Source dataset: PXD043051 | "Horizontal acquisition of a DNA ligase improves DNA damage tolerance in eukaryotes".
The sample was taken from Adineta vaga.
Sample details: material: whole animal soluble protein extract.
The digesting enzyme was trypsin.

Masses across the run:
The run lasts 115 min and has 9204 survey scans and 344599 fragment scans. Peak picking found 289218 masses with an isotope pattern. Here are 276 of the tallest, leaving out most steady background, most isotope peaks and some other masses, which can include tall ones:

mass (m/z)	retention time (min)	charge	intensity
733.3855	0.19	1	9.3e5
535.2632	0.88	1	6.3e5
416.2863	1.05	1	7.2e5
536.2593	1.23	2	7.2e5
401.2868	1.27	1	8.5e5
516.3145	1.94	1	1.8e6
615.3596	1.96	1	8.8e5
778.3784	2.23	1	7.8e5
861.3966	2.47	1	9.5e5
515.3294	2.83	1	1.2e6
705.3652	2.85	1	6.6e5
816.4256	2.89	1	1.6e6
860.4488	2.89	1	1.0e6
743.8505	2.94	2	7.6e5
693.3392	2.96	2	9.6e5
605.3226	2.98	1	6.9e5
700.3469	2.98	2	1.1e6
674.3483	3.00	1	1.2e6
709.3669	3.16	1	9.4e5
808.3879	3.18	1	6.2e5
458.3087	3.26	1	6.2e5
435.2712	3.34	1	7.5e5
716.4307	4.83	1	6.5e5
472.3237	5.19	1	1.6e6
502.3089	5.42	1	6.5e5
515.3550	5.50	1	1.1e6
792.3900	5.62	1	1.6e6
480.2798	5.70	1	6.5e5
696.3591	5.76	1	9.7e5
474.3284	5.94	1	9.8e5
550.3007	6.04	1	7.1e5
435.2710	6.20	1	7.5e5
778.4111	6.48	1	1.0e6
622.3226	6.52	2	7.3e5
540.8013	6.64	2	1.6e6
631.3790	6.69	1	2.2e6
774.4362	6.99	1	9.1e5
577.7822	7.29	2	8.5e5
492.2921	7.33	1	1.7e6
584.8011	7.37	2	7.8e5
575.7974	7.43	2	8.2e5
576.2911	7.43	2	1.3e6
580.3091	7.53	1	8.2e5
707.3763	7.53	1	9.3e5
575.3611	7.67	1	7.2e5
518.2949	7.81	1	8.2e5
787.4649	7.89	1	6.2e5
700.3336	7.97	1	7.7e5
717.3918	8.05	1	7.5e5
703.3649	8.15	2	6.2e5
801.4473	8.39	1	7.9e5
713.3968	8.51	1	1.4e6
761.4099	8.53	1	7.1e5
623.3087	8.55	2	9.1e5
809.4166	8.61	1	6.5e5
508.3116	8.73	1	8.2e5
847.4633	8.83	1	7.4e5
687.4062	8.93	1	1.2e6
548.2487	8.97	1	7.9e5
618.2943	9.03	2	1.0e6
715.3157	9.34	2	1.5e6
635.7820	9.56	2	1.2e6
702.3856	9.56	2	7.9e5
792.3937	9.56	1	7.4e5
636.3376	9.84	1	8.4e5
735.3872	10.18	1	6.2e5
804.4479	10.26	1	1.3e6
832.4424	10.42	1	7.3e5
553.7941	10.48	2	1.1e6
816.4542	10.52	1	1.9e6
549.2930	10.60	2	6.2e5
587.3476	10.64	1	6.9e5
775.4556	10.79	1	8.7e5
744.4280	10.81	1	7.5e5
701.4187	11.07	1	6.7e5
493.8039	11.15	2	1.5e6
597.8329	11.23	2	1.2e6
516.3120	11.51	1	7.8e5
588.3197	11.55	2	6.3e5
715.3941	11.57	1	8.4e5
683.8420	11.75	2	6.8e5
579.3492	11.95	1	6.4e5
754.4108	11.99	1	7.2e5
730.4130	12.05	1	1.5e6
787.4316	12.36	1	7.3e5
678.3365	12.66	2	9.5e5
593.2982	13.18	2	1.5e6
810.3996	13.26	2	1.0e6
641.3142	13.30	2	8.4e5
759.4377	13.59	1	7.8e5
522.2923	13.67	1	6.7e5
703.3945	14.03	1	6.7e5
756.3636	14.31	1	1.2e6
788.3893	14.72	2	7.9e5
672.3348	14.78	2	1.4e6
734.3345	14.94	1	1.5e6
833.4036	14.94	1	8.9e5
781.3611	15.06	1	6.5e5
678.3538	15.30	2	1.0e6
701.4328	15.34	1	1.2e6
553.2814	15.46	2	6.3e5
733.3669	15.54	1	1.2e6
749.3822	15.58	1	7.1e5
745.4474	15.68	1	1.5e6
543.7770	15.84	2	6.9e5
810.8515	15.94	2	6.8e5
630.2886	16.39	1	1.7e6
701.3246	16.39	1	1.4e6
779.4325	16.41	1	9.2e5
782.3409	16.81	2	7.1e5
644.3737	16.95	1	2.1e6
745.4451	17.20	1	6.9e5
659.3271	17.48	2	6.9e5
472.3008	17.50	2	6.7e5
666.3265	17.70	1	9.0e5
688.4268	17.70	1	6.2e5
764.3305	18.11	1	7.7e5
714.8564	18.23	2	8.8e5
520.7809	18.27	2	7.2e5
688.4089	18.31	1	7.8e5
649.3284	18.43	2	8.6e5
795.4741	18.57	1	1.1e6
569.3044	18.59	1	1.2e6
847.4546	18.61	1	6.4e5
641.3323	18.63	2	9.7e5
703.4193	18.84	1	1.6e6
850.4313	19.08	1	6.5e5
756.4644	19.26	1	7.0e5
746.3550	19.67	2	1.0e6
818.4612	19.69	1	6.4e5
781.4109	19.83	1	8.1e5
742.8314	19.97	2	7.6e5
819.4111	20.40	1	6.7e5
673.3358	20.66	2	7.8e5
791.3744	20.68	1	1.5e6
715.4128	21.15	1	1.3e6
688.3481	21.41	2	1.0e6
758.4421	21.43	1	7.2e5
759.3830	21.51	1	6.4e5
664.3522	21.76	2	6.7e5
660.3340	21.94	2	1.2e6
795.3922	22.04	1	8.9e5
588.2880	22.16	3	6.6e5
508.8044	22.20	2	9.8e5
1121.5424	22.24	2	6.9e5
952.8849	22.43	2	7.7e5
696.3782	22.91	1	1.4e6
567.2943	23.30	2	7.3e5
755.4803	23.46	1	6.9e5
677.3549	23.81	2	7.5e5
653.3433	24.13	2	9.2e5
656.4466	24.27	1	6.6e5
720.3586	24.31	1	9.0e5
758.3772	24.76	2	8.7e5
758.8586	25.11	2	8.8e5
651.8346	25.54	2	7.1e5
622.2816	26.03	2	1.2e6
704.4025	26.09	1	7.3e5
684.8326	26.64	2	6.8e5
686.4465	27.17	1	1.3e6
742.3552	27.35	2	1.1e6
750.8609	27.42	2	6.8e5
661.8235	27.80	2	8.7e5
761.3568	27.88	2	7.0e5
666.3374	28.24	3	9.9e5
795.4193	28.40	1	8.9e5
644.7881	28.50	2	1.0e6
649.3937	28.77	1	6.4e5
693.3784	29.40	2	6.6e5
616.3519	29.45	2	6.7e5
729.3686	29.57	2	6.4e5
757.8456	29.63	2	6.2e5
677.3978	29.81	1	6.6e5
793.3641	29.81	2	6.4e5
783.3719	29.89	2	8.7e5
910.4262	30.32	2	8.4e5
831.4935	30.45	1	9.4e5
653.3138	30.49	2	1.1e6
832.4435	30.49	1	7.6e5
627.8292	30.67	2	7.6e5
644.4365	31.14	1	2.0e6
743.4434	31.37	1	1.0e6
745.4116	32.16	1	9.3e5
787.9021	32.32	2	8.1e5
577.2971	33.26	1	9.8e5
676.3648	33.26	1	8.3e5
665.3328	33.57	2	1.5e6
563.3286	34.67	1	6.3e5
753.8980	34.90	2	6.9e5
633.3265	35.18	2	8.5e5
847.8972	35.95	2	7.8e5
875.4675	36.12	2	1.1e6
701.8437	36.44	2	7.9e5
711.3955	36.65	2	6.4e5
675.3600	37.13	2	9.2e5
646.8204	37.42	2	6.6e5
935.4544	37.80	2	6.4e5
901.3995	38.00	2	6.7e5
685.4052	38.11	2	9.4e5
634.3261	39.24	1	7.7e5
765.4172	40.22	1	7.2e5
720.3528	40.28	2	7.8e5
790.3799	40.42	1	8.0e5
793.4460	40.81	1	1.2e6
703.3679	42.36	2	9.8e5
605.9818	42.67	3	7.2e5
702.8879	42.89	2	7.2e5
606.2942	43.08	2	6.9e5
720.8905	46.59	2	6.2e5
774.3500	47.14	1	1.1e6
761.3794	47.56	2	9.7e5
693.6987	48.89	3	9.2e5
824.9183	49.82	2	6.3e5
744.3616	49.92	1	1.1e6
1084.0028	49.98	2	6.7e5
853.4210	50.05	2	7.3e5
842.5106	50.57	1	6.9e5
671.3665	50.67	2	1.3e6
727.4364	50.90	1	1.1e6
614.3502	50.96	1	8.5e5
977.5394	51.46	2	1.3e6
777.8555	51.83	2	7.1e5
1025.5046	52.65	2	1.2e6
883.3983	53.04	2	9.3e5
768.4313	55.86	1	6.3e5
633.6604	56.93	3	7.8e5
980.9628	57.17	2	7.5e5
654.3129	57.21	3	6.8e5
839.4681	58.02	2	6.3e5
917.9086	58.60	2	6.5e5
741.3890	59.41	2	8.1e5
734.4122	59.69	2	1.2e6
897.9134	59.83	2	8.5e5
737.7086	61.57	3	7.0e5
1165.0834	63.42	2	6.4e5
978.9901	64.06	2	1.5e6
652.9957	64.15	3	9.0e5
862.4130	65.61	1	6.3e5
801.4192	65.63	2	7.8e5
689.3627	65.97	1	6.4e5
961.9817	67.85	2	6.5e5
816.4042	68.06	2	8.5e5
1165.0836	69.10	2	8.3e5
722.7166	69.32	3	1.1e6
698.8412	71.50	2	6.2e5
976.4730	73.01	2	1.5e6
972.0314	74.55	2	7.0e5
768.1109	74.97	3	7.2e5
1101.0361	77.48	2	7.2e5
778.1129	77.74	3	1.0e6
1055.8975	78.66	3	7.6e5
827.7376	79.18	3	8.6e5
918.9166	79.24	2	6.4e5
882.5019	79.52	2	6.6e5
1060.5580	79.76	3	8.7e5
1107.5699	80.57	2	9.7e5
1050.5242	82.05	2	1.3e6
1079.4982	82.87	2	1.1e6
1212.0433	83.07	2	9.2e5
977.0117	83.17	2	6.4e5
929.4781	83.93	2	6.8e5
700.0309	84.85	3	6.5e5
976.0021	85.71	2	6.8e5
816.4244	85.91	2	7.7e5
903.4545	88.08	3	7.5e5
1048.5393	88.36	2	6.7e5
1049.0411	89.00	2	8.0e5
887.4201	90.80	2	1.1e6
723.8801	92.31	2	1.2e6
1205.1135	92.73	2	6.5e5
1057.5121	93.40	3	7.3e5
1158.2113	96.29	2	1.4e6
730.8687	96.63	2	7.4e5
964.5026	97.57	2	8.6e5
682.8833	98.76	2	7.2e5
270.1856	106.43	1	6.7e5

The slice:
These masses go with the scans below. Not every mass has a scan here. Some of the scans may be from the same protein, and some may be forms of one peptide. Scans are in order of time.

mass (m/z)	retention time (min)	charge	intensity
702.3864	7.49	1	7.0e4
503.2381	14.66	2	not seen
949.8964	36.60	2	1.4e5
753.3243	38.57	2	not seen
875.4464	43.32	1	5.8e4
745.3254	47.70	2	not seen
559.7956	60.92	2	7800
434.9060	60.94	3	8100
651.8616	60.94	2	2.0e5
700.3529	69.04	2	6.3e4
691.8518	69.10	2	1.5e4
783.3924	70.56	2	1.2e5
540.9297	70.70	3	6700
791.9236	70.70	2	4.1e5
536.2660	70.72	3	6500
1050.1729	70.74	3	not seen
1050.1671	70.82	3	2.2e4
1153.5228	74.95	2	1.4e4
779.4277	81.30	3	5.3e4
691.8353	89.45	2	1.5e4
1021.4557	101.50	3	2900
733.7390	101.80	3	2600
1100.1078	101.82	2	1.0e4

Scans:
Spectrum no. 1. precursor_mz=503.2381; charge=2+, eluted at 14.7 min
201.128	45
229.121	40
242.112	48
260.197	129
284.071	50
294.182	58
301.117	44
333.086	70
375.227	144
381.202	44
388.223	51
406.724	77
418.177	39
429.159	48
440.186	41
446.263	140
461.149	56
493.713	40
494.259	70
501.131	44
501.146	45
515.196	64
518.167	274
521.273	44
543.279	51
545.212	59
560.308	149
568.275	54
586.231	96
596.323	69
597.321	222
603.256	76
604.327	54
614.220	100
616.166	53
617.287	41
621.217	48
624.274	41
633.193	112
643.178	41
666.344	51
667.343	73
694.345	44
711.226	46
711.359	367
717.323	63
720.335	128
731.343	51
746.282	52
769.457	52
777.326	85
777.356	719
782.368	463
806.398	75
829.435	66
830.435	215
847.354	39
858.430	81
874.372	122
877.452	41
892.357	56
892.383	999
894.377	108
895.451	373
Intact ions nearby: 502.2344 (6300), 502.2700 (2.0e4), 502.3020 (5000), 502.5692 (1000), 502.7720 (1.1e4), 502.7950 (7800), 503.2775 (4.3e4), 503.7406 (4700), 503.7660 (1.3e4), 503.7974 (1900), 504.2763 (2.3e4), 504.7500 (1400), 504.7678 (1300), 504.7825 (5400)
Peaks accounted for: 260.197 is y2 +IK | 375.227 is y3 +D | 446.263 is y4 +A | 560.308 is y5 +N | 720.335 is y6 +C(cam) | 777.356 is y7 +G | 892.383 is y8 +D | 229.121 is b2 +LD | 746.282 is b7 | 543.279 is y5-17 | 874.372 is y8-18 | 614.220 is b6-17 | 301.117 is int NAD | 333.086 is int DGC(cam) | 461.149 is int C(cam)NAD
Candidates, best first:
1. LDGC(cam)NADIK (confidence 0.99)
Protein: Alpha-galactosidase (IZO911_LOCUS12976, A0A814AIN5, Adineta steineri)

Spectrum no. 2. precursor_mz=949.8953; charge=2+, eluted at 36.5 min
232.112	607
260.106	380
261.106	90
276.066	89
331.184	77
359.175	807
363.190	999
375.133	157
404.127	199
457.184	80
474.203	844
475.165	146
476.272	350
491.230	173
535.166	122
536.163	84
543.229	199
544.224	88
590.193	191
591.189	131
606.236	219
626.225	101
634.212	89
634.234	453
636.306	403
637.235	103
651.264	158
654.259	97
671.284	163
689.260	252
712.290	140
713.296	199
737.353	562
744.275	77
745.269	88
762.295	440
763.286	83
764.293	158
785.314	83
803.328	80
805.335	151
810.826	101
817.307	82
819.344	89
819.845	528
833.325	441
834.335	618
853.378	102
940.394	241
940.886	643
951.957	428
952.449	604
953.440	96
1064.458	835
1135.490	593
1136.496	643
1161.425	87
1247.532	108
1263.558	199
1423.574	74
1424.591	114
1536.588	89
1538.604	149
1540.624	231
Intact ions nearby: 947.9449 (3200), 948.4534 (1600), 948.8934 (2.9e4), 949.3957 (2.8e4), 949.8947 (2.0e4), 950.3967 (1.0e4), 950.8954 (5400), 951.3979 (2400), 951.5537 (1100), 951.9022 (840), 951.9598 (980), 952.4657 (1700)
Peaks accounted for: 363.190 is y3 +SEK | 476.272 is y4 +I | 636.306 is y5 +C(cam) | 737.353 is y6 +T | 1064.458 is y9 +DPD | 1135.490 is y10 +A | 1263.558 is y11 +Q | 1423.574 is y12 +C(cam) | 712.290 is y12^2 | 1538.604 is y13 +D | 260.106 is b2 +C(cam)V | 1536.588 is b13 | 817.307 is b7-18 | 232.112 is a2 | 940.886 is p-18^2 | 404.127 is int DC(cam)Q | 475.165 is int DC(cam)QA | 1136.496 is y10 M+1
Candidates, best first:
1. C(cam)VTDC(cam)QADPDTC(cam)ISEK (confidence 0.90)
Protein: a variant or close relative of Alpha-galactosidase (IZO911_LOCUS12976, A0A814AIN5, Adineta steineri)

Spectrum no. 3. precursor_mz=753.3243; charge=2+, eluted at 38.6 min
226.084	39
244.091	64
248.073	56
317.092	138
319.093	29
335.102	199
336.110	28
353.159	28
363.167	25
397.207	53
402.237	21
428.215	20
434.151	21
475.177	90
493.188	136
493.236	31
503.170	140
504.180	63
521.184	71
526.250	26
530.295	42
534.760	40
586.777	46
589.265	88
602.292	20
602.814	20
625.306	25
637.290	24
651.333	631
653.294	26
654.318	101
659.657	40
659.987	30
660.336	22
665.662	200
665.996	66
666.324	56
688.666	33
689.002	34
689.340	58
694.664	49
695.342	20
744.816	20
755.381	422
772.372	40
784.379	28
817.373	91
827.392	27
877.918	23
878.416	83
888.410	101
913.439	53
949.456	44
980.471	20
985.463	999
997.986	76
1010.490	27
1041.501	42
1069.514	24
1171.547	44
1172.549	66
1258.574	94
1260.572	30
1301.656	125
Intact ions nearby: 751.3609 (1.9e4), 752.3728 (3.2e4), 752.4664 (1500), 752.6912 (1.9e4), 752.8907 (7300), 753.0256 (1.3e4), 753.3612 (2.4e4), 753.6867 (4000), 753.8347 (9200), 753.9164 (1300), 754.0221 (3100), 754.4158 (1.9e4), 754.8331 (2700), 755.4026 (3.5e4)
Peaks accounted for: 397.207 is y3 +YSK | 526.250 is y4 +E | 654.318 is y5 +Q | 817.373 is y6 +Y | 888.410 is y7 +A | 985.463 is y8 +P | 493.236 is y8^2 | 1171.547 is y9 +W | 1258.574 is y10 +S | 248.073 is b2 +SC(cam) | 335.102 is b3 +S | 521.184 is b4 +W | 637.290 is y5-17 | 317.092 is b3-18 | 503.170 is b4-18 | 493.188 is a4 | 744.816 is p-17^2 | 363.167 is int AYQ | 434.151 is int C(cam)SW | 589.265 is int PAYQE
Candidates, best first:
1. SC(cam)SWPAYQEYSK (confidence 0.99)
Protein: a variant or close relative of Alpha-galactosidase (IZO911_LOCUS12976, A0A814AIN5, Adineta steineri)

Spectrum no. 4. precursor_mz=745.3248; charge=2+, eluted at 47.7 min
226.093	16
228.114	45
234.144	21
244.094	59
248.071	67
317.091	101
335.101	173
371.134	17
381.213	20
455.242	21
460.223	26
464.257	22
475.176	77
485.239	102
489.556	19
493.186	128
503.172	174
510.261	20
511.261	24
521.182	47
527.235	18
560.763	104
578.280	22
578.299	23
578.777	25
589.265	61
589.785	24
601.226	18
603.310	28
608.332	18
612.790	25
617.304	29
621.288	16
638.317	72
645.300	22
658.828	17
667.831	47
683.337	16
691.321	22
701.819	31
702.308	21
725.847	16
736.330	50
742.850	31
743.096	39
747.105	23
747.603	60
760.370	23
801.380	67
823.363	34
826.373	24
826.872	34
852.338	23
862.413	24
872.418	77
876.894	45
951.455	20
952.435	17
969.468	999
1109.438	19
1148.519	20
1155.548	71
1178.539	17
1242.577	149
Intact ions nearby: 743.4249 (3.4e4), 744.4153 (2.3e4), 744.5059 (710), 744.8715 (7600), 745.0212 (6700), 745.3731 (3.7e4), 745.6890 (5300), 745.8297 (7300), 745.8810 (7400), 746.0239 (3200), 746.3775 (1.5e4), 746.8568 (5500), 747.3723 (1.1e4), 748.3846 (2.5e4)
Peaks accounted for: 381.213 is y3 +YAK | 510.261 is y4 +E | 638.317 is y5 +Q | 801.380 is y6 +Y | 872.418 is y7 +A | 969.468 is y8 +P | 485.239 is y8^2 | 1155.548 is y9 +W | 578.280 is y9^2 | 1242.577 is y10 +S | 248.071 is b2 +SC(cam) | 335.101 is b3 +S | 521.182 is b4 +W | 852.338 is b7 +PAY | 1109.438 is b9 +QE | 621.288 is y5-17 | 951.455 is y8-18 | 952.435 is y8-17 | 612.790 is y10-18^2 | 317.091 is b3-18 | 503.172 is b4-18 | 493.186 is a4 | 460.223 is int PAYQ | 589.265 is int PAYQE | 578.777 is y9^2 M+1
Candidates, best first:
1. SC(cam)SWPAYQEYAK (confidence 0.99)
Protein: a variant or close relative of Alpha-galactosidase (IZO911_LOCUS12976, A0A814AIN5, Adineta steineri)

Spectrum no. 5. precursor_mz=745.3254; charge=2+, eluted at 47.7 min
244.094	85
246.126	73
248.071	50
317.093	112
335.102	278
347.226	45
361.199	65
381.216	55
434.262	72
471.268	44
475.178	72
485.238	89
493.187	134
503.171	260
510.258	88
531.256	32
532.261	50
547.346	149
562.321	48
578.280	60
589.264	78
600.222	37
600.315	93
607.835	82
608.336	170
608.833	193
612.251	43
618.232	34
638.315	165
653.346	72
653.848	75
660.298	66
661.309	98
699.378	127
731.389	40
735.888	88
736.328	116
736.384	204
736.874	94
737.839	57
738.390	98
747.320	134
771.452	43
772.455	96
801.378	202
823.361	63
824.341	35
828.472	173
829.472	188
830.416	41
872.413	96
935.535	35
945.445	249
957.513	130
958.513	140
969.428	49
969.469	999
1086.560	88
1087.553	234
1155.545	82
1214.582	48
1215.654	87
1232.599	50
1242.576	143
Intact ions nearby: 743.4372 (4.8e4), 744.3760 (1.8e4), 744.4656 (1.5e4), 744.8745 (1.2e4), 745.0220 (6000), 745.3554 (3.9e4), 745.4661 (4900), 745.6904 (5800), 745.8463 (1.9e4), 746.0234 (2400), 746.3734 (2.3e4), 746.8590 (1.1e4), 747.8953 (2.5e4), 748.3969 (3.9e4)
The same precursor as scan 4 and at about the same time. Shared peaks include that scan's y5, y6, y7, y8, y8^2, y9, y9^2 and y10.
Peaks accounted for: 381.216 is y3 +YAK | 510.258 is y4 +E | 638.315 is y5 +Q | 801.378 is y6 +Y | 872.413 is y7 +A | 969.469 is y8 +P | 485.238 is y8^2 | 1155.545 is y9 +W | 578.280 is y9^2 | 1242.576 is y10 +S | 248.071 is b2 +SC(cam) | 335.102 is b3 +S | 618.232 is b5 +WP | 317.093 is b3-18 | 503.171 is b4-18 | 600.222 is b5-18 | 736.328 is p-18^2 | 589.264 is int PAYQE
Candidates, best first:
1. SC(cam)SWPAYQEYAK (confidence 0.99)
Protein: a variant or close relative of Alpha-galactosidase (IZO911_LOCUS12976, A0A814AIN5, Adineta steineri)

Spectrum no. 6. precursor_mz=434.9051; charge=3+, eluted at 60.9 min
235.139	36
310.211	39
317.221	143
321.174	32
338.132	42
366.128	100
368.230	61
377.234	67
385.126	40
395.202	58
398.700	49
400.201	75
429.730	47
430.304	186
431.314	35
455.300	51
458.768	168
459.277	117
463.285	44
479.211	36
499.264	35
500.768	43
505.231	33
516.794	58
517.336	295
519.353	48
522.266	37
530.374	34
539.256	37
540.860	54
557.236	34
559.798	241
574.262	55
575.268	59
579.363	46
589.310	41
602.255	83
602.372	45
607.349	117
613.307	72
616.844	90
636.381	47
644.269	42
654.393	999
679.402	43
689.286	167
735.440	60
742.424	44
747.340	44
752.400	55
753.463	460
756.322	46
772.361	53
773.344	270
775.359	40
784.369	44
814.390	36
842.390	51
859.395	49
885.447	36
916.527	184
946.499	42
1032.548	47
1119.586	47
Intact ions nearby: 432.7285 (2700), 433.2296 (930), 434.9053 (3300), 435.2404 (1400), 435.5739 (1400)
Peaks accounted for: 317.221 is y3 +GLK | 430.304 is y4 +L | 517.336 is y5 +S | 654.393 is y6 +H | 753.463 is y7 +V | 377.234 is y7^2 | 916.527 is y8 +Y | 458.768 is y8^2 | 559.798 is y10^2 +SD | 522.266 is b10^2 | 636.381 is y6-18 | 368.230 is y7-18^2 | 366.128 is int SDY | 400.201 is int YVH
Candidates, best first:
1. ALSDYVHSLGLK (confidence 0.99)
Protein: Alpha-galactosidase (IZO911_LOCUS12976, A0A814AIN5, Adineta steineri)

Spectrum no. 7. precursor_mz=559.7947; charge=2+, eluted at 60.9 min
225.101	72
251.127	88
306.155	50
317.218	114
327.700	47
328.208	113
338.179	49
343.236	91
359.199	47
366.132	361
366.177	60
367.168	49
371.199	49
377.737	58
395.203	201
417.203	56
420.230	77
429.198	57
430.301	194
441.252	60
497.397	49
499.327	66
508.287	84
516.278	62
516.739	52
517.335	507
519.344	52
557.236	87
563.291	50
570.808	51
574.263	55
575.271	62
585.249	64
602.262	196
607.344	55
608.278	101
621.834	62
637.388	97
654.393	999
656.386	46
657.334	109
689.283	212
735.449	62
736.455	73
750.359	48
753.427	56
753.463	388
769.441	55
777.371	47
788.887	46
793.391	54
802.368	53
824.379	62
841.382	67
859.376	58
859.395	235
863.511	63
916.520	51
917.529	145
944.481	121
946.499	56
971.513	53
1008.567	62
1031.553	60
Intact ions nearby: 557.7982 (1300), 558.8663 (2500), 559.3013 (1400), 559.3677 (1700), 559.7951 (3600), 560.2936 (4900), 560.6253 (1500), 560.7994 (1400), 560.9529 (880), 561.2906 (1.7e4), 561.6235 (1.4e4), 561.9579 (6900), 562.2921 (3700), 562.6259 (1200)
Relative to scan 6, this peptide measures about 184.12 Da lighter. The two peak together, so the shorter may have broken off the longer in the ion source. Shared peaks include scan 6's y3, y4, y5, y6, y7 and y8.
Peaks accounted for: 317.218 is y3 +GLK | 430.301 is y4 +L | 517.335 is y5 +S | 654.393 is y6 +H | 327.700 is y6^2 | 753.463 is y7 +V | 916.520 is y8 +Y | 1031.553 is y9 +D | 516.278 is y9^2 | 366.132 is b3 +SDY | 602.262 is b5 +VH | 689.283 is b6 +S | 802.368 is b7 +L | 859.395 is b8 +G | 499.327 is y5-18 | 735.449 is y7-18 | 841.382 is b8-18 | 574.263 is a5 | 395.203 is int HSLG
Candidates, best first:
1. SDYVHSLGLK (confidence 0.99)
Protein: Alpha-galactosidase (IZO911_LOCUS12976, A0A814AIN5, Adineta steineri)

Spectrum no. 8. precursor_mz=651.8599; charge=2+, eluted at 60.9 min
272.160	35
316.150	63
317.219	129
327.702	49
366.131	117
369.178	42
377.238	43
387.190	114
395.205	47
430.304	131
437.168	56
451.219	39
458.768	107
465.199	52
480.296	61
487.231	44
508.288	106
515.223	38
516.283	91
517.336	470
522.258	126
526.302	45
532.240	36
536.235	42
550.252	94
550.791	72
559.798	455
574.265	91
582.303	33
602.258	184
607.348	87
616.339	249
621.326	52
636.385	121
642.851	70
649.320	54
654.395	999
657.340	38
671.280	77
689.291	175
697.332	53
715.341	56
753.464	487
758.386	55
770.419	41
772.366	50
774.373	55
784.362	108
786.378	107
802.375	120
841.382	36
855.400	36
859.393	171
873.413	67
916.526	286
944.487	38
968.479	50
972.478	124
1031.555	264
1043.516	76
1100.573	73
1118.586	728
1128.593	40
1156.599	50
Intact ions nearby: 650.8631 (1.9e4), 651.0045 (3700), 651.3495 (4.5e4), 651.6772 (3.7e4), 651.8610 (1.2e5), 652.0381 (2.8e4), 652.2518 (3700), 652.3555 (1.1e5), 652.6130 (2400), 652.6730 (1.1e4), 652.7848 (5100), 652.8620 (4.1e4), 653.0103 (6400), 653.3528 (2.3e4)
Same neutral mass as scan 6, in a different charge state and at about the same time. Recurring here: that scan's y4, y5, y6, y7, y7^2, y8, y8^2 and y10^2.
Peaks accounted for: 317.219 is y3 +GLK | 430.304 is y4 +L | 517.336 is y5 +S | 654.395 is y6 +H | 327.702 is y6^2 | 753.464 is y7 +V | 377.238 is y7^2 | 916.526 is y8 +Y | 458.768 is y8^2 | 1031.555 is y9 +D | 516.283 is y9^2 | 1118.586 is y10 +S | 559.798 is y10^2 | 616.339 is y11^2 +L | 272.160 is b3 +ALS | 387.190 is b4 +D | 550.252 is b5 +Y | 649.320 is b6 +V | 786.378 is b7 +H | 873.413 is b8 +S | 1043.516 is b10 +LG | 522.258 is b10^2 | 1156.599 is b11 +L | 636.385 is y6-18 | 1100.573 is y10-18 | 550.791 is y10-18^2 | 369.178 is b4-18 | 532.240 is b5-18 | 855.400 is b8-18 | 968.479 is b9-18 | 621.326 is a6 | 758.386 is a7 | 642.851 is p-18^2 | 316.150 is int LSD | 366.131 is int SDY | 395.205 is int HSLG | 465.199 is int SDYV | 487.231 is int YVHS | 515.223 is int DYVH
Candidates, best first:
1. ALSDYVHSLGLK (confidence 0.99)
Protein: Alpha-galactosidase (IZO911_LOCUS12976, A0A814AIN5, Adineta steineri)

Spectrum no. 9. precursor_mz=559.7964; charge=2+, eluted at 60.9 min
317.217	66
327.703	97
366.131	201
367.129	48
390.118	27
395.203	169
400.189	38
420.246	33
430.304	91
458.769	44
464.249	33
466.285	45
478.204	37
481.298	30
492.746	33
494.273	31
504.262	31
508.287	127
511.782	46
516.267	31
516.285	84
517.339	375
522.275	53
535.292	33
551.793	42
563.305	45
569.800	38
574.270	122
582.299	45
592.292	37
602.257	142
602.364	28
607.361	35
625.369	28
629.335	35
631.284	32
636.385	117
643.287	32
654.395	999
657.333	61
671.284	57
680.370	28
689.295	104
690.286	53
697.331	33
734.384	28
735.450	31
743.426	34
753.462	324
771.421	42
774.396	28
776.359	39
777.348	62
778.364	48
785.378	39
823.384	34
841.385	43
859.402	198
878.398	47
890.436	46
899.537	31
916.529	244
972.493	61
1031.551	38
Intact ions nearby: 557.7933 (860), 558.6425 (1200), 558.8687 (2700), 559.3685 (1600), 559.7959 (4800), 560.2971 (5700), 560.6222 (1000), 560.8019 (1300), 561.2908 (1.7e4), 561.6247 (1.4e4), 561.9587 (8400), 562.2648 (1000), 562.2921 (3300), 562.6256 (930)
The same precursor as scan 7 and at about the same time. Shared peaks include scan 7's y4, y5, y6, y6^2, y7, y8, y9 and y9^2.
Peaks accounted for: 317.217 is y3 +GLK | 430.304 is y4 +L | 517.339 is y5 +S | 654.395 is y6 +H | 327.703 is y6^2 | 753.462 is y7 +V | 916.529 is y8 +Y | 458.769 is y8^2 | 1031.551 is y9 +D | 516.285 is y9^2 | 366.131 is b3 +SDY | 602.257 is b5 +VH | 689.295 is b6 +S | 859.402 is b8 +LG | 972.493 is b9 +L | 636.385 is y6-18 | 735.450 is y7-18 | 671.284 is b6-18 | 841.385 is b8-18 | 395.203 is int HSLG
Candidates, best first:
1. SDYVHSLGLK (confidence 0.99)
Protein: Alpha-galactosidase (IZO911_LOCUS12976, A0A814AIN5, Adineta steineri)

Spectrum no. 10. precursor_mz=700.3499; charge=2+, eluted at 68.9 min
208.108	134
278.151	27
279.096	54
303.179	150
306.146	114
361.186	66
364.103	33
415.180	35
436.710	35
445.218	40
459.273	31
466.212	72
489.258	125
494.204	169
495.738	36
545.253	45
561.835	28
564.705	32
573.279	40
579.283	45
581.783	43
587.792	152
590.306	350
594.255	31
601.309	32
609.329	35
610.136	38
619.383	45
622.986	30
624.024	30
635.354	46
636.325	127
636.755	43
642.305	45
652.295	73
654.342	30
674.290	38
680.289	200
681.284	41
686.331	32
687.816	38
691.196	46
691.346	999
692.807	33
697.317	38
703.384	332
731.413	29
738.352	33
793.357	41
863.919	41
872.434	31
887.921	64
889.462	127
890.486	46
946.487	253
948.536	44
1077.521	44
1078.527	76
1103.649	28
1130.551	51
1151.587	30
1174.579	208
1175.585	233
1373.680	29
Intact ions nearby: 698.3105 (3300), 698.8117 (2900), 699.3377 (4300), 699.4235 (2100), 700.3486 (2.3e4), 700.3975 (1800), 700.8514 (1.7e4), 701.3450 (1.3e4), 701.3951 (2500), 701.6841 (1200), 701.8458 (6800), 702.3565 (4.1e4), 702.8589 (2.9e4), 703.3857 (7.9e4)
Peaks accounted for: 303.179 is y2 +QR | 489.258 is y3 +W | 590.306 is y4 +T | 703.384 is y5 +L | 889.462 is y6 +W | 946.487 is y7 +G | 1077.521 is y8 +M | 1174.579 is y9 +P | 587.792 is y9^2 | 636.325 is y10^2 +P | 697.317 is b6 | 573.279 is y4-17 | 872.434 is y6-17 | 579.283 is y9-17^2 | 208.108 is b2-18 | 306.146 is b3-17 | 494.204 is b5-17 | 680.289 is b6-17 | 793.357 is b7-17 | 691.346 is p-18^2 | 686.331 is int PMGWLT | 1175.585 is y9 M+1
Candidates, best first:
1. QPPMGWLTWQR (confidence 0.99)
Protein: Alpha-galactosidase (IZO911_LOCUS12976, A0A814AIN5, Adineta steineri)

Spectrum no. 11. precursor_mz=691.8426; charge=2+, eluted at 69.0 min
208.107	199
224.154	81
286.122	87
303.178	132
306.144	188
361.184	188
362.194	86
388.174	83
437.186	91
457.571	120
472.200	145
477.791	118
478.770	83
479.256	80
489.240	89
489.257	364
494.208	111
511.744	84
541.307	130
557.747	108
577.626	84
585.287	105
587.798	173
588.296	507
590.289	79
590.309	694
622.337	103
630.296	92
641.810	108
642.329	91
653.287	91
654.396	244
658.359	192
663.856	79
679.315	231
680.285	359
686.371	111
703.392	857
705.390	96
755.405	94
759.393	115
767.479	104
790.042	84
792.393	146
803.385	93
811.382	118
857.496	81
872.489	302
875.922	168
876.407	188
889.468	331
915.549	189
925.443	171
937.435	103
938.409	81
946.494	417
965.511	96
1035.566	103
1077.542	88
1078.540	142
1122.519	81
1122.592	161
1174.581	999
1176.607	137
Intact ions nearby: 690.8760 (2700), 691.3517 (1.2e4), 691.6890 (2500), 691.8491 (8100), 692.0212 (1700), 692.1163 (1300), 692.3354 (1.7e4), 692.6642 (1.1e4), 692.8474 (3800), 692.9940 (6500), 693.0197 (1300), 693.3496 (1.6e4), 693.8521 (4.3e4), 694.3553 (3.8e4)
Relative to scan 10, this peptide measures about 17.01 Da lighter. Shared peaks include that scan's y3, y4, y5, y6, y7, y8, y9 and y9^2.
Peaks accounted for: 303.178 is y2 +QR | 489.257 is y3 +W | 590.309 is y4 +T | 703.392 is y5 +L | 889.468 is y6 +W | 946.494 is y7 +G | 1077.542 is y8 +M | 1174.581 is y9 +P | 587.798 is y9^2 | 306.144 is b3 +(pyro)-QPP | 437.186 is b4 +M | 494.208 is b5 +G | 680.285 is b6 +W | 686.371 is y5-17 | 876.407 is b8-18 | 286.122 is int PMG | 472.200 is int PMGW | 585.287 is int PMGWL
Candidates, best first:
1. (pyro)-QPPMGWLTWQR (confidence 0.99)
Protein: Alpha-galactosidase (IZO911_LOCUS12976, A0A814AIN5, Adineta steineri)

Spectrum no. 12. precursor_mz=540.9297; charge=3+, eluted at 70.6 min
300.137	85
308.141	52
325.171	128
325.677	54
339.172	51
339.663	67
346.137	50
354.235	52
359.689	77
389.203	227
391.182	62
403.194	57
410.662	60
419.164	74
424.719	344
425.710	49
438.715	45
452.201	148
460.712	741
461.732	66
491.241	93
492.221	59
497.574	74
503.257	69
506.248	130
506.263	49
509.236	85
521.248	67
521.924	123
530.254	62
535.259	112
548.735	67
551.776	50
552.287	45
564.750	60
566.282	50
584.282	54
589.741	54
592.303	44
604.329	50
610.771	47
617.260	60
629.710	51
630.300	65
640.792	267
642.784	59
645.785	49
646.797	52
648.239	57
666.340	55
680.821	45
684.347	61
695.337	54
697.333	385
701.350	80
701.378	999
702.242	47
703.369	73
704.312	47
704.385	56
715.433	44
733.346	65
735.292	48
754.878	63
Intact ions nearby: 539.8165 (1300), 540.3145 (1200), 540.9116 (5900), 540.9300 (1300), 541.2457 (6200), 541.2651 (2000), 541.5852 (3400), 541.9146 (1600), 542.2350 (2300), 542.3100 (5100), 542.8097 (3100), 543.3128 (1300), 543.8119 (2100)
Peaks accounted for: 491.241 is y5 | 604.329 is y6 +L | 701.378 is y7 +P | 548.735 is y10^2 +NQD(ca) | 640.792 is y12^2 +AI | 697.333 is y13^2 +I | 684.347 is y7-17 | 419.164 is y8-17^2 | 535.259 is p-17^3
Candidates, best first:
1. NLIAINQDPLGAMGR with a calcium ion in place of two protons (+37.947 Da); the site is not settled (confidence 0.40)
Protein: Alpha-galactosidase (IZO911_LOCUS12976, A0A814AIN5, Adineta steineri), if the peptide is right

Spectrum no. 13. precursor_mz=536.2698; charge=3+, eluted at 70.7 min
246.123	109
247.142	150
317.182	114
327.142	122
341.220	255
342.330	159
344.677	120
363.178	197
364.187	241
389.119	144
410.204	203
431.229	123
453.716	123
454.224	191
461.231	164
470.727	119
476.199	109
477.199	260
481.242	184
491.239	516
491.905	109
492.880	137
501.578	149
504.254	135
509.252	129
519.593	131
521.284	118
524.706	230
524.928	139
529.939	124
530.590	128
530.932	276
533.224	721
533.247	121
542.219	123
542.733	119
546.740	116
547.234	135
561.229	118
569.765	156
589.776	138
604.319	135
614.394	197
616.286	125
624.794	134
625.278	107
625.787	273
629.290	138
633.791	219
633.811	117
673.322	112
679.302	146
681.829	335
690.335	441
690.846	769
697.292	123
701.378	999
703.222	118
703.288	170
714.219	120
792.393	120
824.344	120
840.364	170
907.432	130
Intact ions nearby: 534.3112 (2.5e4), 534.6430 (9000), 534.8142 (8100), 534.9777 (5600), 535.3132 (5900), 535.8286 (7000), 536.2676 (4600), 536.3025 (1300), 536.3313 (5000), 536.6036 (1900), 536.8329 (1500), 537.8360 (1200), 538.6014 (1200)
Peaks accounted for: 363.178 is y3 +MGR | 491.239 is y5 +GA | 246.123 is y5^2 | 604.319 is y6 +L | 701.378 is y7 +P | 840.364 is y8 +D(al) | 633.791 is y12^2 | 690.335 is y13^2 +I | 341.220 is b3 +NLI | 476.199 is y9-17^2 | 533.224 is y10-17^2 | 624.794 is y12-18^2 | 625.278 is y12-17^2 | 681.829 is y13-17^2 | 530.590 is p-17^3
Candidates, best first:
1. NLIAINQDPLGAMGR with an aluminium ion in place of three protons (+23.958 Da); the site is not settled (confidence 0.90)
Protein: Alpha-galactosidase (IZO911_LOCUS12976, A0A814AIN5, Adineta steineri)

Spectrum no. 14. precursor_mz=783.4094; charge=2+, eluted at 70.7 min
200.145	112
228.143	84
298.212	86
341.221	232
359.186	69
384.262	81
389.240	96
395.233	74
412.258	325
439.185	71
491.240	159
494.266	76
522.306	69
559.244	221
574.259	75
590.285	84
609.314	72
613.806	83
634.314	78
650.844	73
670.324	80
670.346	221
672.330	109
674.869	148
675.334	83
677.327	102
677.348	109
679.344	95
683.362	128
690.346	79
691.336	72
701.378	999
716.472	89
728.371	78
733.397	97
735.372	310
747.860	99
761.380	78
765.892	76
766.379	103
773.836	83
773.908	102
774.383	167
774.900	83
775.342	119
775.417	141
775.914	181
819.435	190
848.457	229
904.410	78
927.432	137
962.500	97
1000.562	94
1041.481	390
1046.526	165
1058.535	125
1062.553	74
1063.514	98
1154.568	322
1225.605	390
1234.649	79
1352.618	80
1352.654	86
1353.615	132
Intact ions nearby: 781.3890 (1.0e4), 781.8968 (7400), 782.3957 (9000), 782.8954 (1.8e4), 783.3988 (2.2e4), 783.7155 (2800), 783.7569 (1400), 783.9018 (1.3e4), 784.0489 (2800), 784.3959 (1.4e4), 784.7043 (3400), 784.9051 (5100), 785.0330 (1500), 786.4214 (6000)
Relative to scan 13, this peptide measures about 40.98 Da lighter. Recurring here: scan 13's b3, y5 and y7.
Peaks accounted for: 491.240 is y5 | 701.378 is y7 +PL | 927.432 is y9 +Q(-nh3)D | 1041.481 is y10 +N | 1154.568 is y11 +I | 1225.605 is y12 +A | 341.221 is b3 +NLI | 412.258 is b4 +A | 962.500 is b9 | 395.233 is b4-17 | 733.397 is b7-17 | 384.262 is a4 | 774.900 is p-17^2 | 298.212 is int LIA
Candidates, best first:
1. NLIAINQ(-nh3)DPLGAMGR (confidence 0.60)
2. NLIAIN(-nh3)QDPLGAMGR (confidence 0.15)
Same sequence; the site is what is uncertain.
Protein: Alpha-galactosidase (IZO911_LOCUS12976, A0A814AIN5, Adineta steineri), if the peptide is right

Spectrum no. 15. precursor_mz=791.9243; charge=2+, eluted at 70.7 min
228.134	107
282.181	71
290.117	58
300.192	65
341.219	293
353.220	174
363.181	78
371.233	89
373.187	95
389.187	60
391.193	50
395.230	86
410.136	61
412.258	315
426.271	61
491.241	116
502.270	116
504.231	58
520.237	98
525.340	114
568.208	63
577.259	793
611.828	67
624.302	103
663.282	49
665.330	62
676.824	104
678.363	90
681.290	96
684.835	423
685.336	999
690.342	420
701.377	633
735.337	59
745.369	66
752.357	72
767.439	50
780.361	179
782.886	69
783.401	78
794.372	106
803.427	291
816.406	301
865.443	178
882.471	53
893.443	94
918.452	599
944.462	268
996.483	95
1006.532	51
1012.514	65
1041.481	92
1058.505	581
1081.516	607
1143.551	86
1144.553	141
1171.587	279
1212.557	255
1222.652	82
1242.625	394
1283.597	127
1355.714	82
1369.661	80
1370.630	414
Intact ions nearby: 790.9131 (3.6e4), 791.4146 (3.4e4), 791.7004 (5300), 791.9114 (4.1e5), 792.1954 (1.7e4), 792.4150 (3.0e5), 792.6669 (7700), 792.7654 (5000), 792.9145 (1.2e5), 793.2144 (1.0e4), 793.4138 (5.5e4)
Relative to scan 13, this peptide measures about 23.95 Da lighter. The peaks in common include scan 13's b3, y3, y5 and y7. Moved by the same mass, divided by the ion's charge: scan 13's y8 to 816.406, y13^2 to 678.363.
Peaks accounted for: 363.181 is y3 +MGR | 491.241 is y5 +GA | 701.377 is y7 +PL | 816.406 is y8 +D | 944.462 is y9 +Q | 1058.505 is y10 +N | 1171.587 is y11 +I | 1242.625 is y12 +A | 1355.714 is y13 +I | 678.363 is y13^2 | 228.134 is b2 +NL | 341.219 is b3 +I | 412.258 is b4 +A | 525.340 is b5 +I | 767.439 is b7 +NQ | 882.471 is b8 +D | 1041.481 is y10-17 | 395.230 is b4-17 | 865.443 is b8-17
Candidates, best first:
1. NLIAINQDPLGAMGR (confidence 0.99)
Protein: Alpha-galactosidase (IZO911_LOCUS12976, A0A814AIN5, Adineta steineri)
Looks chimeric with: VISAMYDLIGETDR (2+, m/z 791.89): 300.192 is b3 | 391.193 is y3 | 502.270 is b5 | 520.237 is y4 | 577.259 is y5 | 665.330 is b6 | 690.342 is y6 | 780.361 is b7 | 803.427 is y7 | 893.443 is b8 | 918.452 is y8 | 1006.532 is b9 | 1081.516 is y9 | 1212.557 is y10 | 1283.597 is y11 | 1370.630 is y12

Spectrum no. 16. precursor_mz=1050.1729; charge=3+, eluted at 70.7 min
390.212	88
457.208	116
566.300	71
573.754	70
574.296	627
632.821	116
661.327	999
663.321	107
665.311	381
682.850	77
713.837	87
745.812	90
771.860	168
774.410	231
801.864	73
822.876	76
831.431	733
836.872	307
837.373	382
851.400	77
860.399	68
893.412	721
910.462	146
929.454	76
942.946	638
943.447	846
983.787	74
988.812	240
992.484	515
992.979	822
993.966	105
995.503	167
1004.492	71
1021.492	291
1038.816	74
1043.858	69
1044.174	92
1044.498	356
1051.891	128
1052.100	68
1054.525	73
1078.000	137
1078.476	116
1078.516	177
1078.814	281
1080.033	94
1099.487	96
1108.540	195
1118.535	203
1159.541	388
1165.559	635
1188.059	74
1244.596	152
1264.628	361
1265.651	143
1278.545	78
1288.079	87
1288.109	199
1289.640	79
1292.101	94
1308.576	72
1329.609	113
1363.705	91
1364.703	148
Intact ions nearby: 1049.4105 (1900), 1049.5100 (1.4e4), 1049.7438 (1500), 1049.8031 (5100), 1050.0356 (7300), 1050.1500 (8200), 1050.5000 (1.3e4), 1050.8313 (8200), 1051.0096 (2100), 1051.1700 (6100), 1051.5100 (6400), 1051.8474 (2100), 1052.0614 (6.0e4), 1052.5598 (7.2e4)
Peaks accounted for: 390.212 is y3 +QSR | 574.296 is y5 +PS | 661.327 is y6 +S | 774.410 is y7 +L | 831.431 is y8 +G | 1108.540 is y10 +NY | 1165.559 is y11 +G | 1264.628 is y12 +V | 632.821 is y12^2 | 1363.705 is y13 +V | 910.462 is y17^2 | 1292.101 is y24^2 | 566.300 is b5 | 1329.609 is b12 | 665.311 is b12^2 | 713.837 is b13^2 +P | 836.872 is b15^2 +DM | 893.412 is b16^2 +I | 942.946 is b17^2 +V | 992.484 is b18^2 +V | 1078.000 is b20^2 +GN | 1159.541 is b21^2 +Y | 1188.059 is b22^2 +G | 1244.596 is b23^2 +L | 1288.109 is b24^2 +S | 1044.174 is p-18^3 | 1044.498 is p-17^3 | 457.208 is int PDMI | 837.373 is b15^2 M+1 | 943.447 is b17^2 M+1 | 992.979 is b18^2 M+1 | 1364.703 is y13 M+1
Candidates, best first:
1. LAPFHGPGHWNDPDMIVVGNYGLSPSQSR (confidence 0.99)
Protein: a variant or close relative of Alpha-galactosidase (IZO911_LOCUS12976, A0A814AIN5, Adineta steineri)

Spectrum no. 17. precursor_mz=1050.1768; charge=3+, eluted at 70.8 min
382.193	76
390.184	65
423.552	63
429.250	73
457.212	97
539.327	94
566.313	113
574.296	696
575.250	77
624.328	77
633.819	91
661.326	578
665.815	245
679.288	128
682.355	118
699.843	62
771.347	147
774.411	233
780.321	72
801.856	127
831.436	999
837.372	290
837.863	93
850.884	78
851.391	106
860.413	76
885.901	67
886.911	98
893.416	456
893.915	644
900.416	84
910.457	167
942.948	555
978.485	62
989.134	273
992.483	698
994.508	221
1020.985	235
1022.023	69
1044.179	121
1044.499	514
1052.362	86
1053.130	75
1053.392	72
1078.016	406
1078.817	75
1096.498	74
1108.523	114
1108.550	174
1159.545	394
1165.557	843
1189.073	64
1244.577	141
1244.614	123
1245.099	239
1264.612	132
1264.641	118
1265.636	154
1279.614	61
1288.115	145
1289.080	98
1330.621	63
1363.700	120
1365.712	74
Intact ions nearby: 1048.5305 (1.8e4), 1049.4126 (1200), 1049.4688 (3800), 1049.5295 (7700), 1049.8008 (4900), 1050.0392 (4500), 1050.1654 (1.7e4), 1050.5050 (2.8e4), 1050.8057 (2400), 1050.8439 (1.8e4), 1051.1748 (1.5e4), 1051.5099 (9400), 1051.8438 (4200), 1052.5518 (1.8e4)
The same precursor as scan 16 and at about the same time. Shared peaks include that scan's y6, y7, y8, y10, y11, y12, y13 and y17^2.
Peaks accounted for: 574.296 is y5 | 661.326 is y6 +S | 774.411 is y7 +L | 831.436 is y8 +G | 994.508 is y9 +Y | 1108.550 is y10 +N | 1165.557 is y11 +G | 1264.641 is y12 +V | 1363.700 is y13 +V | 682.355 is y13^2 | 910.457 is y17^2 | 429.250 is b4 | 566.313 is b5 +H | 771.347 is b14^2 | 893.416 is b16^2 +MI | 942.948 is b17^2 +V | 992.483 is b18^2 +V | 1020.985 is b19^2 +G | 1078.016 is b20^2 +N | 1159.545 is b21^2 +Y | 1244.614 is b23^2 +GL | 1288.115 is b24^2 +S | 1279.614 is b24-17^2 | 1044.179 is p-18^3 | 1044.499 is p-17^3 | 457.212 is int PDMI | 893.915 is b16^2 M+1 | 1265.636 is y12 M+1
Candidates, best first:
1. LAPFHGPGHWNDPDMIVVGNYGLSPSQSR (confidence 0.90)
Protein: a variant or close relative of Alpha-galactosidase (IZO911_LOCUS12976, A0A814AIN5, Adineta steineri)

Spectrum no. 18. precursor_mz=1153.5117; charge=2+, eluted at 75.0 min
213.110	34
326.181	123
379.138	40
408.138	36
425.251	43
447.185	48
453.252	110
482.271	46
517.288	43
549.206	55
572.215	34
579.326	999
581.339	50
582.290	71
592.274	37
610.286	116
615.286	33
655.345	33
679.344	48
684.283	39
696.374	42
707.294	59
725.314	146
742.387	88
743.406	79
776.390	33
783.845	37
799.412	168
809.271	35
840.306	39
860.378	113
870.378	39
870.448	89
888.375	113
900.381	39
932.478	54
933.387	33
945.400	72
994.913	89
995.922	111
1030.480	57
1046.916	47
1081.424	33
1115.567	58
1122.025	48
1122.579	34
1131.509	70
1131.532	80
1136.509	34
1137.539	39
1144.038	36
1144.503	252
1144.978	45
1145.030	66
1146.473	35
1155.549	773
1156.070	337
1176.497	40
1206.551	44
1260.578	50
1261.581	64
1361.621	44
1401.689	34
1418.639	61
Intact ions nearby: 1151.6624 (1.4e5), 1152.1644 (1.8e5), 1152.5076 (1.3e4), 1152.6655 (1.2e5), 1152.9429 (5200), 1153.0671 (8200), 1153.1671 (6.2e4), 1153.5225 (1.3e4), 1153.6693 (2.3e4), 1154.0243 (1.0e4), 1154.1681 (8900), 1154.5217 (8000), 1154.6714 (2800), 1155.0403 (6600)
Peaks accounted for: 326.181 is y3 +LGH | 425.251 is y4 +V | 482.271 is y5 +G | 579.326 is y6 +P | 742.387 is y7 +Y | 799.412 is y8 +G | 870.448 is y9 +A | 1030.480 is y10 +C(cam) | 1131.532 is y11 +T | 1260.578 is y12 +E | 1361.621 is y13 +T | 1418.639 is y14 +G | 994.913 is y18^2 | 610.286 is b5 | 725.314 is b6 +D | 888.375 is b7 +Y | 945.400 is b8 +G | 592.274 is b5-18 | 707.294 is b6-18 | 870.378 is b7-18 | 582.290 is a5 | 860.378 is a7 | 1144.503 is p-18^2 | 1144.978 is p-17^2 | 408.138 is int YED | 1261.581 is y12 M+1
Candidates, best first:
1. FGIYEDYGTETC(cam)AGYPGVLGH (confidence 0.99)
Protein: a variant or close relative of Alpha-galactosidase (IZO911_LOCUS12976, A0A814AIN5, Adineta steineri)

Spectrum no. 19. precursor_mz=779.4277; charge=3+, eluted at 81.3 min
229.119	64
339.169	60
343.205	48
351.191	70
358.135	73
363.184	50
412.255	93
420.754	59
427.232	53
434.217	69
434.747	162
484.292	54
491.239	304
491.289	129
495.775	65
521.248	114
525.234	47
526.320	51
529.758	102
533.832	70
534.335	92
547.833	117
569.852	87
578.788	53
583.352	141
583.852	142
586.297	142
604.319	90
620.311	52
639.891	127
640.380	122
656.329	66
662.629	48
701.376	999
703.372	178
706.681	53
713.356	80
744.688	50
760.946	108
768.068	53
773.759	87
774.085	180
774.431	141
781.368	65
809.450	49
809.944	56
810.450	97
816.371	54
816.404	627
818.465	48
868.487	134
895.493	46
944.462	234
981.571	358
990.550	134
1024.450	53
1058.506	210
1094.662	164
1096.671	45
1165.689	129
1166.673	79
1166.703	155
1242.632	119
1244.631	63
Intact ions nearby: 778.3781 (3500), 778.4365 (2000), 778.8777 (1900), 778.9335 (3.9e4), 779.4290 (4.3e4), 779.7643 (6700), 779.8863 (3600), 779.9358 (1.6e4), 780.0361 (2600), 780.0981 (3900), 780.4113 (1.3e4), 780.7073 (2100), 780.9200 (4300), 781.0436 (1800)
Relative to scan 15, the neutral mass is about 753.43 Da heavier. Shared peaks include that scan's y3, y5, y7, y8, y9, y10 and y12. Moved by the same mass: scan 15's b2 to 981.571 (b8 here), b3 to 1094.662 (b9 here), b4 to 1165.689 (b10 here).
Peaks accounted for: 363.184 is y3 +MGR | 434.217 is y4 +A | 491.239 is y5 +G | 604.319 is y6 +L | 701.376 is y7 +P | 351.191 is y7^2 | 816.404 is y8 +D | 944.462 is y9 +Q | 1058.506 is y10 +N | 529.758 is y10^2 | 586.297 is y11^2 +I | 1242.632 is y12 +A | 229.119 is b2 +DI | 868.487 is b7 | 434.747 is b7^2 | 981.571 is b8 +L | 491.289 is b8^2 | 1094.662 is b9 +I | 547.833 is b9^2 | 1165.689 is b10 +A | 583.352 is b10^2 | 639.891 is b11^2 +I | 760.946 is b13^2 +NQ | 818.465 is b14^2 +D | 521.248 is y10-17^2 | 809.450 is b14-18^2 | 809.944 is b14-17^2 | 773.759 is p-17^3 | 358.135 is int NQD | 412.255 is int NLIA | 427.232 is int AINQ | 583.852 is b10^2 M+1 | 810.450 is b14-17^2 M+1 | 1166.703 is b10 M+1
Candidates, best first:
1. DILLNK(cam)NLIAINQDPLGAMGR (confidence 0.50)
2. DIILNK(cam)NLIAINQDPLGAMGR (confidence 0.20)
Mass alone cannot separate the I and L versions.
Protein: Alpha-galactosidase (IZO911_LOCUS12976, A0A814AIN5, Adineta steineri), if the peptide is right

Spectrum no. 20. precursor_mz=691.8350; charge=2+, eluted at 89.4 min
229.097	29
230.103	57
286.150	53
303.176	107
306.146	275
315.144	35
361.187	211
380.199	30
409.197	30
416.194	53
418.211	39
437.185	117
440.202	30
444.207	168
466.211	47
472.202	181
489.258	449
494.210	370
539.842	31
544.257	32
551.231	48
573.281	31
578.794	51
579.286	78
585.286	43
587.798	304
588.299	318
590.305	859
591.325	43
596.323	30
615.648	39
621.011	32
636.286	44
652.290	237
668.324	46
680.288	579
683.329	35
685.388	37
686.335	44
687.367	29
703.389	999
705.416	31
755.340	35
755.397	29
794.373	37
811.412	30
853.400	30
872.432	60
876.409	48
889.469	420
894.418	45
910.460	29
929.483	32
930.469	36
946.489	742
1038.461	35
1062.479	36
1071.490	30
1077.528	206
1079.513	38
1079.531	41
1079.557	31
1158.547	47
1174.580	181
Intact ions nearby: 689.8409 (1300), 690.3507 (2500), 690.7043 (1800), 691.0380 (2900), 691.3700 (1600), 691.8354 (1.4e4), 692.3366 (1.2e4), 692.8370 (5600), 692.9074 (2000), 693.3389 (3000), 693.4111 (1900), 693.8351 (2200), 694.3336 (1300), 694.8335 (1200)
Same precursor as scan 11, but 20 min later. Shared peaks include scan 11's y3, y4, y5, y6, y7, y8, y9 and y9^2.
Peaks accounted for: 303.176 is y2 +QR | 489.258 is y3 +W | 590.305 is y4 +T | 703.389 is y5 +L | 889.469 is y6 +W | 946.489 is y7 +G | 1077.528 is y8 +M | 1174.580 is y9 +P | 587.798 is y9^2 | 306.146 is b3 +(pyro)-QPP | 437.185 is b4 +M | 494.210 is b5 +G | 680.288 is b6 +W | 894.418 is b8 +LT | 286.150 is y2-17 | 573.281 is y4-17 | 685.388 is y5-18 | 872.432 is y6-17 | 578.794 is y9-18^2 | 579.286 is y9-17^2 | 876.409 is b8-18 | 1062.479 is b9-18 | 466.211 is a5 | 652.290 is a6 | 683.329 is p-17^2 | 315.144 is int WQ | 416.194 is int TWQ | 472.202 is int PMGW | 585.286 is int PMGWL | 686.335 is int PMGWLT | 588.299 is y9^2 M+1
Candidates, best first:
1. (pyro)-QPPMGWLTWQR (confidence 0.99)
Protein: Alpha-galactosidase (IZO911_LOCUS12976, A0A814AIN5, Adineta steineri)

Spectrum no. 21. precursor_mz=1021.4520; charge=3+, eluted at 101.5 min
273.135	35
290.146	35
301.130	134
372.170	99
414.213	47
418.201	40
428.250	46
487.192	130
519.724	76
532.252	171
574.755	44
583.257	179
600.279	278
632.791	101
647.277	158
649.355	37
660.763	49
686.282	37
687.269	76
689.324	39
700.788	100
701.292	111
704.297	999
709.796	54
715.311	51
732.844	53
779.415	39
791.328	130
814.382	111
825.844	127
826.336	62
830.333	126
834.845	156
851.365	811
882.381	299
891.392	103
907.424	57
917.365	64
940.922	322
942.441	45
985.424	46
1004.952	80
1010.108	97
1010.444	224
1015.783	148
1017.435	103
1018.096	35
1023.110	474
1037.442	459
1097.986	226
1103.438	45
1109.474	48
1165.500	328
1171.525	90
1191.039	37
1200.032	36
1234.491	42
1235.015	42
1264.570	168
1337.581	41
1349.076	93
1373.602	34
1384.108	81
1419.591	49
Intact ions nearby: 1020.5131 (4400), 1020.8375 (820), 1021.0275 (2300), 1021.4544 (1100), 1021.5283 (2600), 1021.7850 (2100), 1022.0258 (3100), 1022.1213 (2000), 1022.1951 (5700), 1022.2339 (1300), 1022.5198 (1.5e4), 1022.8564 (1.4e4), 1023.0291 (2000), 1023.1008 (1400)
Peaks accounted for: 290.146 is y2 +DR | 418.201 is y3 +Q | 532.252 is y4 +N | 647.277 is y5 +D | 704.297 is y6 +G | 851.365 is y7 +F | 1037.442 is y8 +W | 1165.500 is y9 +Q | 583.257 is y9^2 | 301.130 is b2 +NW | 372.170 is b3 +A | 487.192 is b4 +D | 600.279 is b5 +I | 715.311 is b6 +D | 830.333 is b7 +D | 917.365 is b8 +S | 1103.438 is b9 +W | 686.282 is y6-18 | 687.269 is y6-17 | 273.135 is a2
Candidates, best first:
1. NWADIDDSWESVYSIIQWFGDNQDR as its M+3 isotope (confidence 0.98)
Protein: Alpha-galactosidase (IZO911_LOCUS12976, A0A814AIN5, Adineta steineri)

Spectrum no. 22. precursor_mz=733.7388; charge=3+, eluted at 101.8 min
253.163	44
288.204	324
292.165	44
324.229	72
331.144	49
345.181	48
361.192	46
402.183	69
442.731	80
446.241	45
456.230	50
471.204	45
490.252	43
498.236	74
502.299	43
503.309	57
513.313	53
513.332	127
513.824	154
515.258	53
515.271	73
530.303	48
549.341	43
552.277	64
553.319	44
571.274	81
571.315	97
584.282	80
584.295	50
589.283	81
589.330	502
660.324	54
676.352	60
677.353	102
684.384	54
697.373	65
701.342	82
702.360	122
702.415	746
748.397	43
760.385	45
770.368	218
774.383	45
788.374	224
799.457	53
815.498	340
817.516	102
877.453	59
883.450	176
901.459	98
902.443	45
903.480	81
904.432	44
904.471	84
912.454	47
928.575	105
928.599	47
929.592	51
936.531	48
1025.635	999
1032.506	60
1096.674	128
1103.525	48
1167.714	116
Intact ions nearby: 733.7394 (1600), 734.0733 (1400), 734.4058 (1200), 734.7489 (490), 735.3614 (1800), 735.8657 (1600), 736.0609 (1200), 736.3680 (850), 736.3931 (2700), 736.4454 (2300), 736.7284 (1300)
Peaks accounted for: 288.204 is y2 +LR | 502.299 is y4 +VD | 589.330 is y5 +S | 702.415 is y6 +L | 815.498 is y7 +I | 928.575 is y8 +L | 1025.635 is y9 +P | 513.313 is y9^2 | 1096.674 is y10 +A | 1167.714 is y11 +A | 331.144 is b3 +AQM | 402.183 is b4 +A | 515.271 is b5 +L | 701.342 is b6 +W | 788.374 is b7 +S | 901.459 is b8 +I | 1032.506 is b9 +M | 1103.525 is b10 +A | 571.315 is y5-18 | 498.236 is b5-17 | 770.368 is b7-18 | 883.450 is b8-18 | 760.385 is a7 | 324.229 is int PLI
Candidates, best first:
1. AQMALWSIMAAPLILSVDLR (confidence 0.80)
2. AQMAIWSIMAAPLILSVDLR (confidence 0.15)
Mass alone cannot separate the I and L versions.
Protein: Alpha-galactosidase (IZO911_LOCUS12976, A0A814AIN5, Adineta steineri)

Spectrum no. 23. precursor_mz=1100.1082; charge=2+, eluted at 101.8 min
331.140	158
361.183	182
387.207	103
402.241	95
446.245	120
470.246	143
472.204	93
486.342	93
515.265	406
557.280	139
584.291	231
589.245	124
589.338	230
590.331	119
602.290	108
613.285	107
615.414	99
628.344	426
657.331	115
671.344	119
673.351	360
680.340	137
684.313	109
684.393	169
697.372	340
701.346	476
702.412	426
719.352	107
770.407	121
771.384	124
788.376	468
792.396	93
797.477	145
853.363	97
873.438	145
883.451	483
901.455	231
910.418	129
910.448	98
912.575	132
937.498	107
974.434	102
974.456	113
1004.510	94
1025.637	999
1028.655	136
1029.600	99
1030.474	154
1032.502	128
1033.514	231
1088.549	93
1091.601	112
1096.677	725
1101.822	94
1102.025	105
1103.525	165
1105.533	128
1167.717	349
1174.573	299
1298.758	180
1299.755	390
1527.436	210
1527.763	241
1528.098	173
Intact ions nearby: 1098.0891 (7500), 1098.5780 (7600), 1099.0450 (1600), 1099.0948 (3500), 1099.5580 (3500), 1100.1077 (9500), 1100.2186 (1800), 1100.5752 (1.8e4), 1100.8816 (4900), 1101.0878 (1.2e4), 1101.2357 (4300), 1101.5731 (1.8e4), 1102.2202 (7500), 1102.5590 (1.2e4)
Peaks accounted for: 589.338 is y5 | 702.412 is y6 +L | 1025.637 is y9 +PLI | 1096.677 is y10 +A | 1167.717 is y11 +A | 1298.758 is y12 +M | 331.140 is b3 +AQM | 515.265 is b5 +AL | 701.346 is b6 +W | 788.376 is b7 +S | 901.455 is b8 +I | 1032.502 is b9 +M | 1103.525 is b10 +A | 1174.573 is b11 +A | 684.393 is y6-18 | 797.477 is y7-18 | 684.313 is b6-17 | 883.451 is b8-18 | 673.351 is a6 | 1004.510 is a9 | 1091.601 is p-17^2 | 387.207 is int IMAA
Candidates, best first:
1. AQMALWSIMAAPLILSVDLR (confidence 0.80)
2. AQMAIWSIMAAPLILSVDLR (confidence 0.15)
Mass alone cannot separate the I and L versions.
Protein: Alpha-galactosidase (IZO911_LOCUS12976, A0A814AIN5, Adineta steineri)

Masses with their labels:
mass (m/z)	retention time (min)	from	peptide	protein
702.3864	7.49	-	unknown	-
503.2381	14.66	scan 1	LDGC(cam)NADIK	Alpha-galactosidase (A0A814AIN5)
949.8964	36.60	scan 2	C(cam)VTDC(cam)QADPDTC(cam)ISEK	a variant or close relative of Alpha-galactosidase (A0A814AIN5)
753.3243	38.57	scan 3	SC(cam)SWPAYQEYSK	a variant or close relative of Alpha-galactosidase (A0A814AIN5)
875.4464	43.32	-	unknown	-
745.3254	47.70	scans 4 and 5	SC(cam)SWPAYQEYAK	a variant or close relative of Alpha-galactosidase (A0A814AIN5)
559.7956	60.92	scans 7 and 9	SDYVHSLGLK	Alpha-galactosidase (A0A814AIN5)
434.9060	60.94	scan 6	ALSDYVHSLGLK	Alpha-galactosidase (A0A814AIN5)
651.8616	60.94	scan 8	ALSDYVHSLGLK	Alpha-galactosidase (A0A814AIN5)
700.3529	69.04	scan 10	QPPMGWLTWQR	Alpha-galactosidase (A0A814AIN5)
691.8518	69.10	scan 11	(pyro)-QPPMGWLTWQR	Alpha-galactosidase (A0A814AIN5)
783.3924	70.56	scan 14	NLIAINQ(-nh3)DPLGAMGR (uncertain)	Alpha-galactosidase (A0A814AIN5), if the peptide is right
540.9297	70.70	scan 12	NLIAINQDPLGAMGR with a calcium ion in place of two protons (+37.947 Da) (unlocalised) (only a guess)	Alpha-galactosidase (A0A814AIN5), if the peptide is right
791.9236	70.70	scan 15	NLIAINQDPLGAMGR	Alpha-galactosidase (A0A814AIN5)
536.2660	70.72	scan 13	NLIAINQDPLGAMGR with an aluminium ion in place of three protons (+23.958 Da); the site is not settled	Alpha-galactosidase (A0A814AIN5)
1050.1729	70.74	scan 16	LAPFHGPGHWNDPDMIVVGNYGLSPSQSR	a variant or close relative of Alpha-galactosidase (A0A814AIN5)
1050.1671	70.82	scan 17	LAPFHGPGHWNDPDMIVVGNYGLSPSQSR	a variant or close relative of Alpha-galactosidase (A0A814AIN5)
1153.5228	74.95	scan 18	FGIYEDYGTETC(cam)AGYPGVLGH	a variant or close relative of Alpha-galactosidase (A0A814AIN5)
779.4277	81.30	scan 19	DILLNK(cam)NLIAINQDPLGAMGR (uncertain)	Alpha-galactosidase (A0A814AIN5), if the peptide is right
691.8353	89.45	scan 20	(pyro)-QPPMGWLTWQR	Alpha-galactosidase (A0A814AIN5)
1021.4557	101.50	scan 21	NWADIDDSWESVYSIIQWFGDNQDR as its M+3 isotope	Alpha-galactosidase (A0A814AIN5)
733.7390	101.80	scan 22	AQMALWSIMAAPLILSVDLR (I or L uncertain)	Alpha-galactosidase (A0A814AIN5)
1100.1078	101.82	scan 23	AQMALWSIMAAPLILSVDLR (I or L uncertain)	Alpha-galactosidase (A0A814AIN5)

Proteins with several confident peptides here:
- Scans 1, 2, 3, 4, 5, 6, 7, 8, 9, 10, 11, 13, 15, 16, 17, 18, 20, 21, 22 and 23: 12 peptides of Alpha-galactosidase (IZO911_LOCUS12976, A0A814AIN5, Adineta steineri) or of its close relatives. Scans 12, 14 and 19 may belong here too.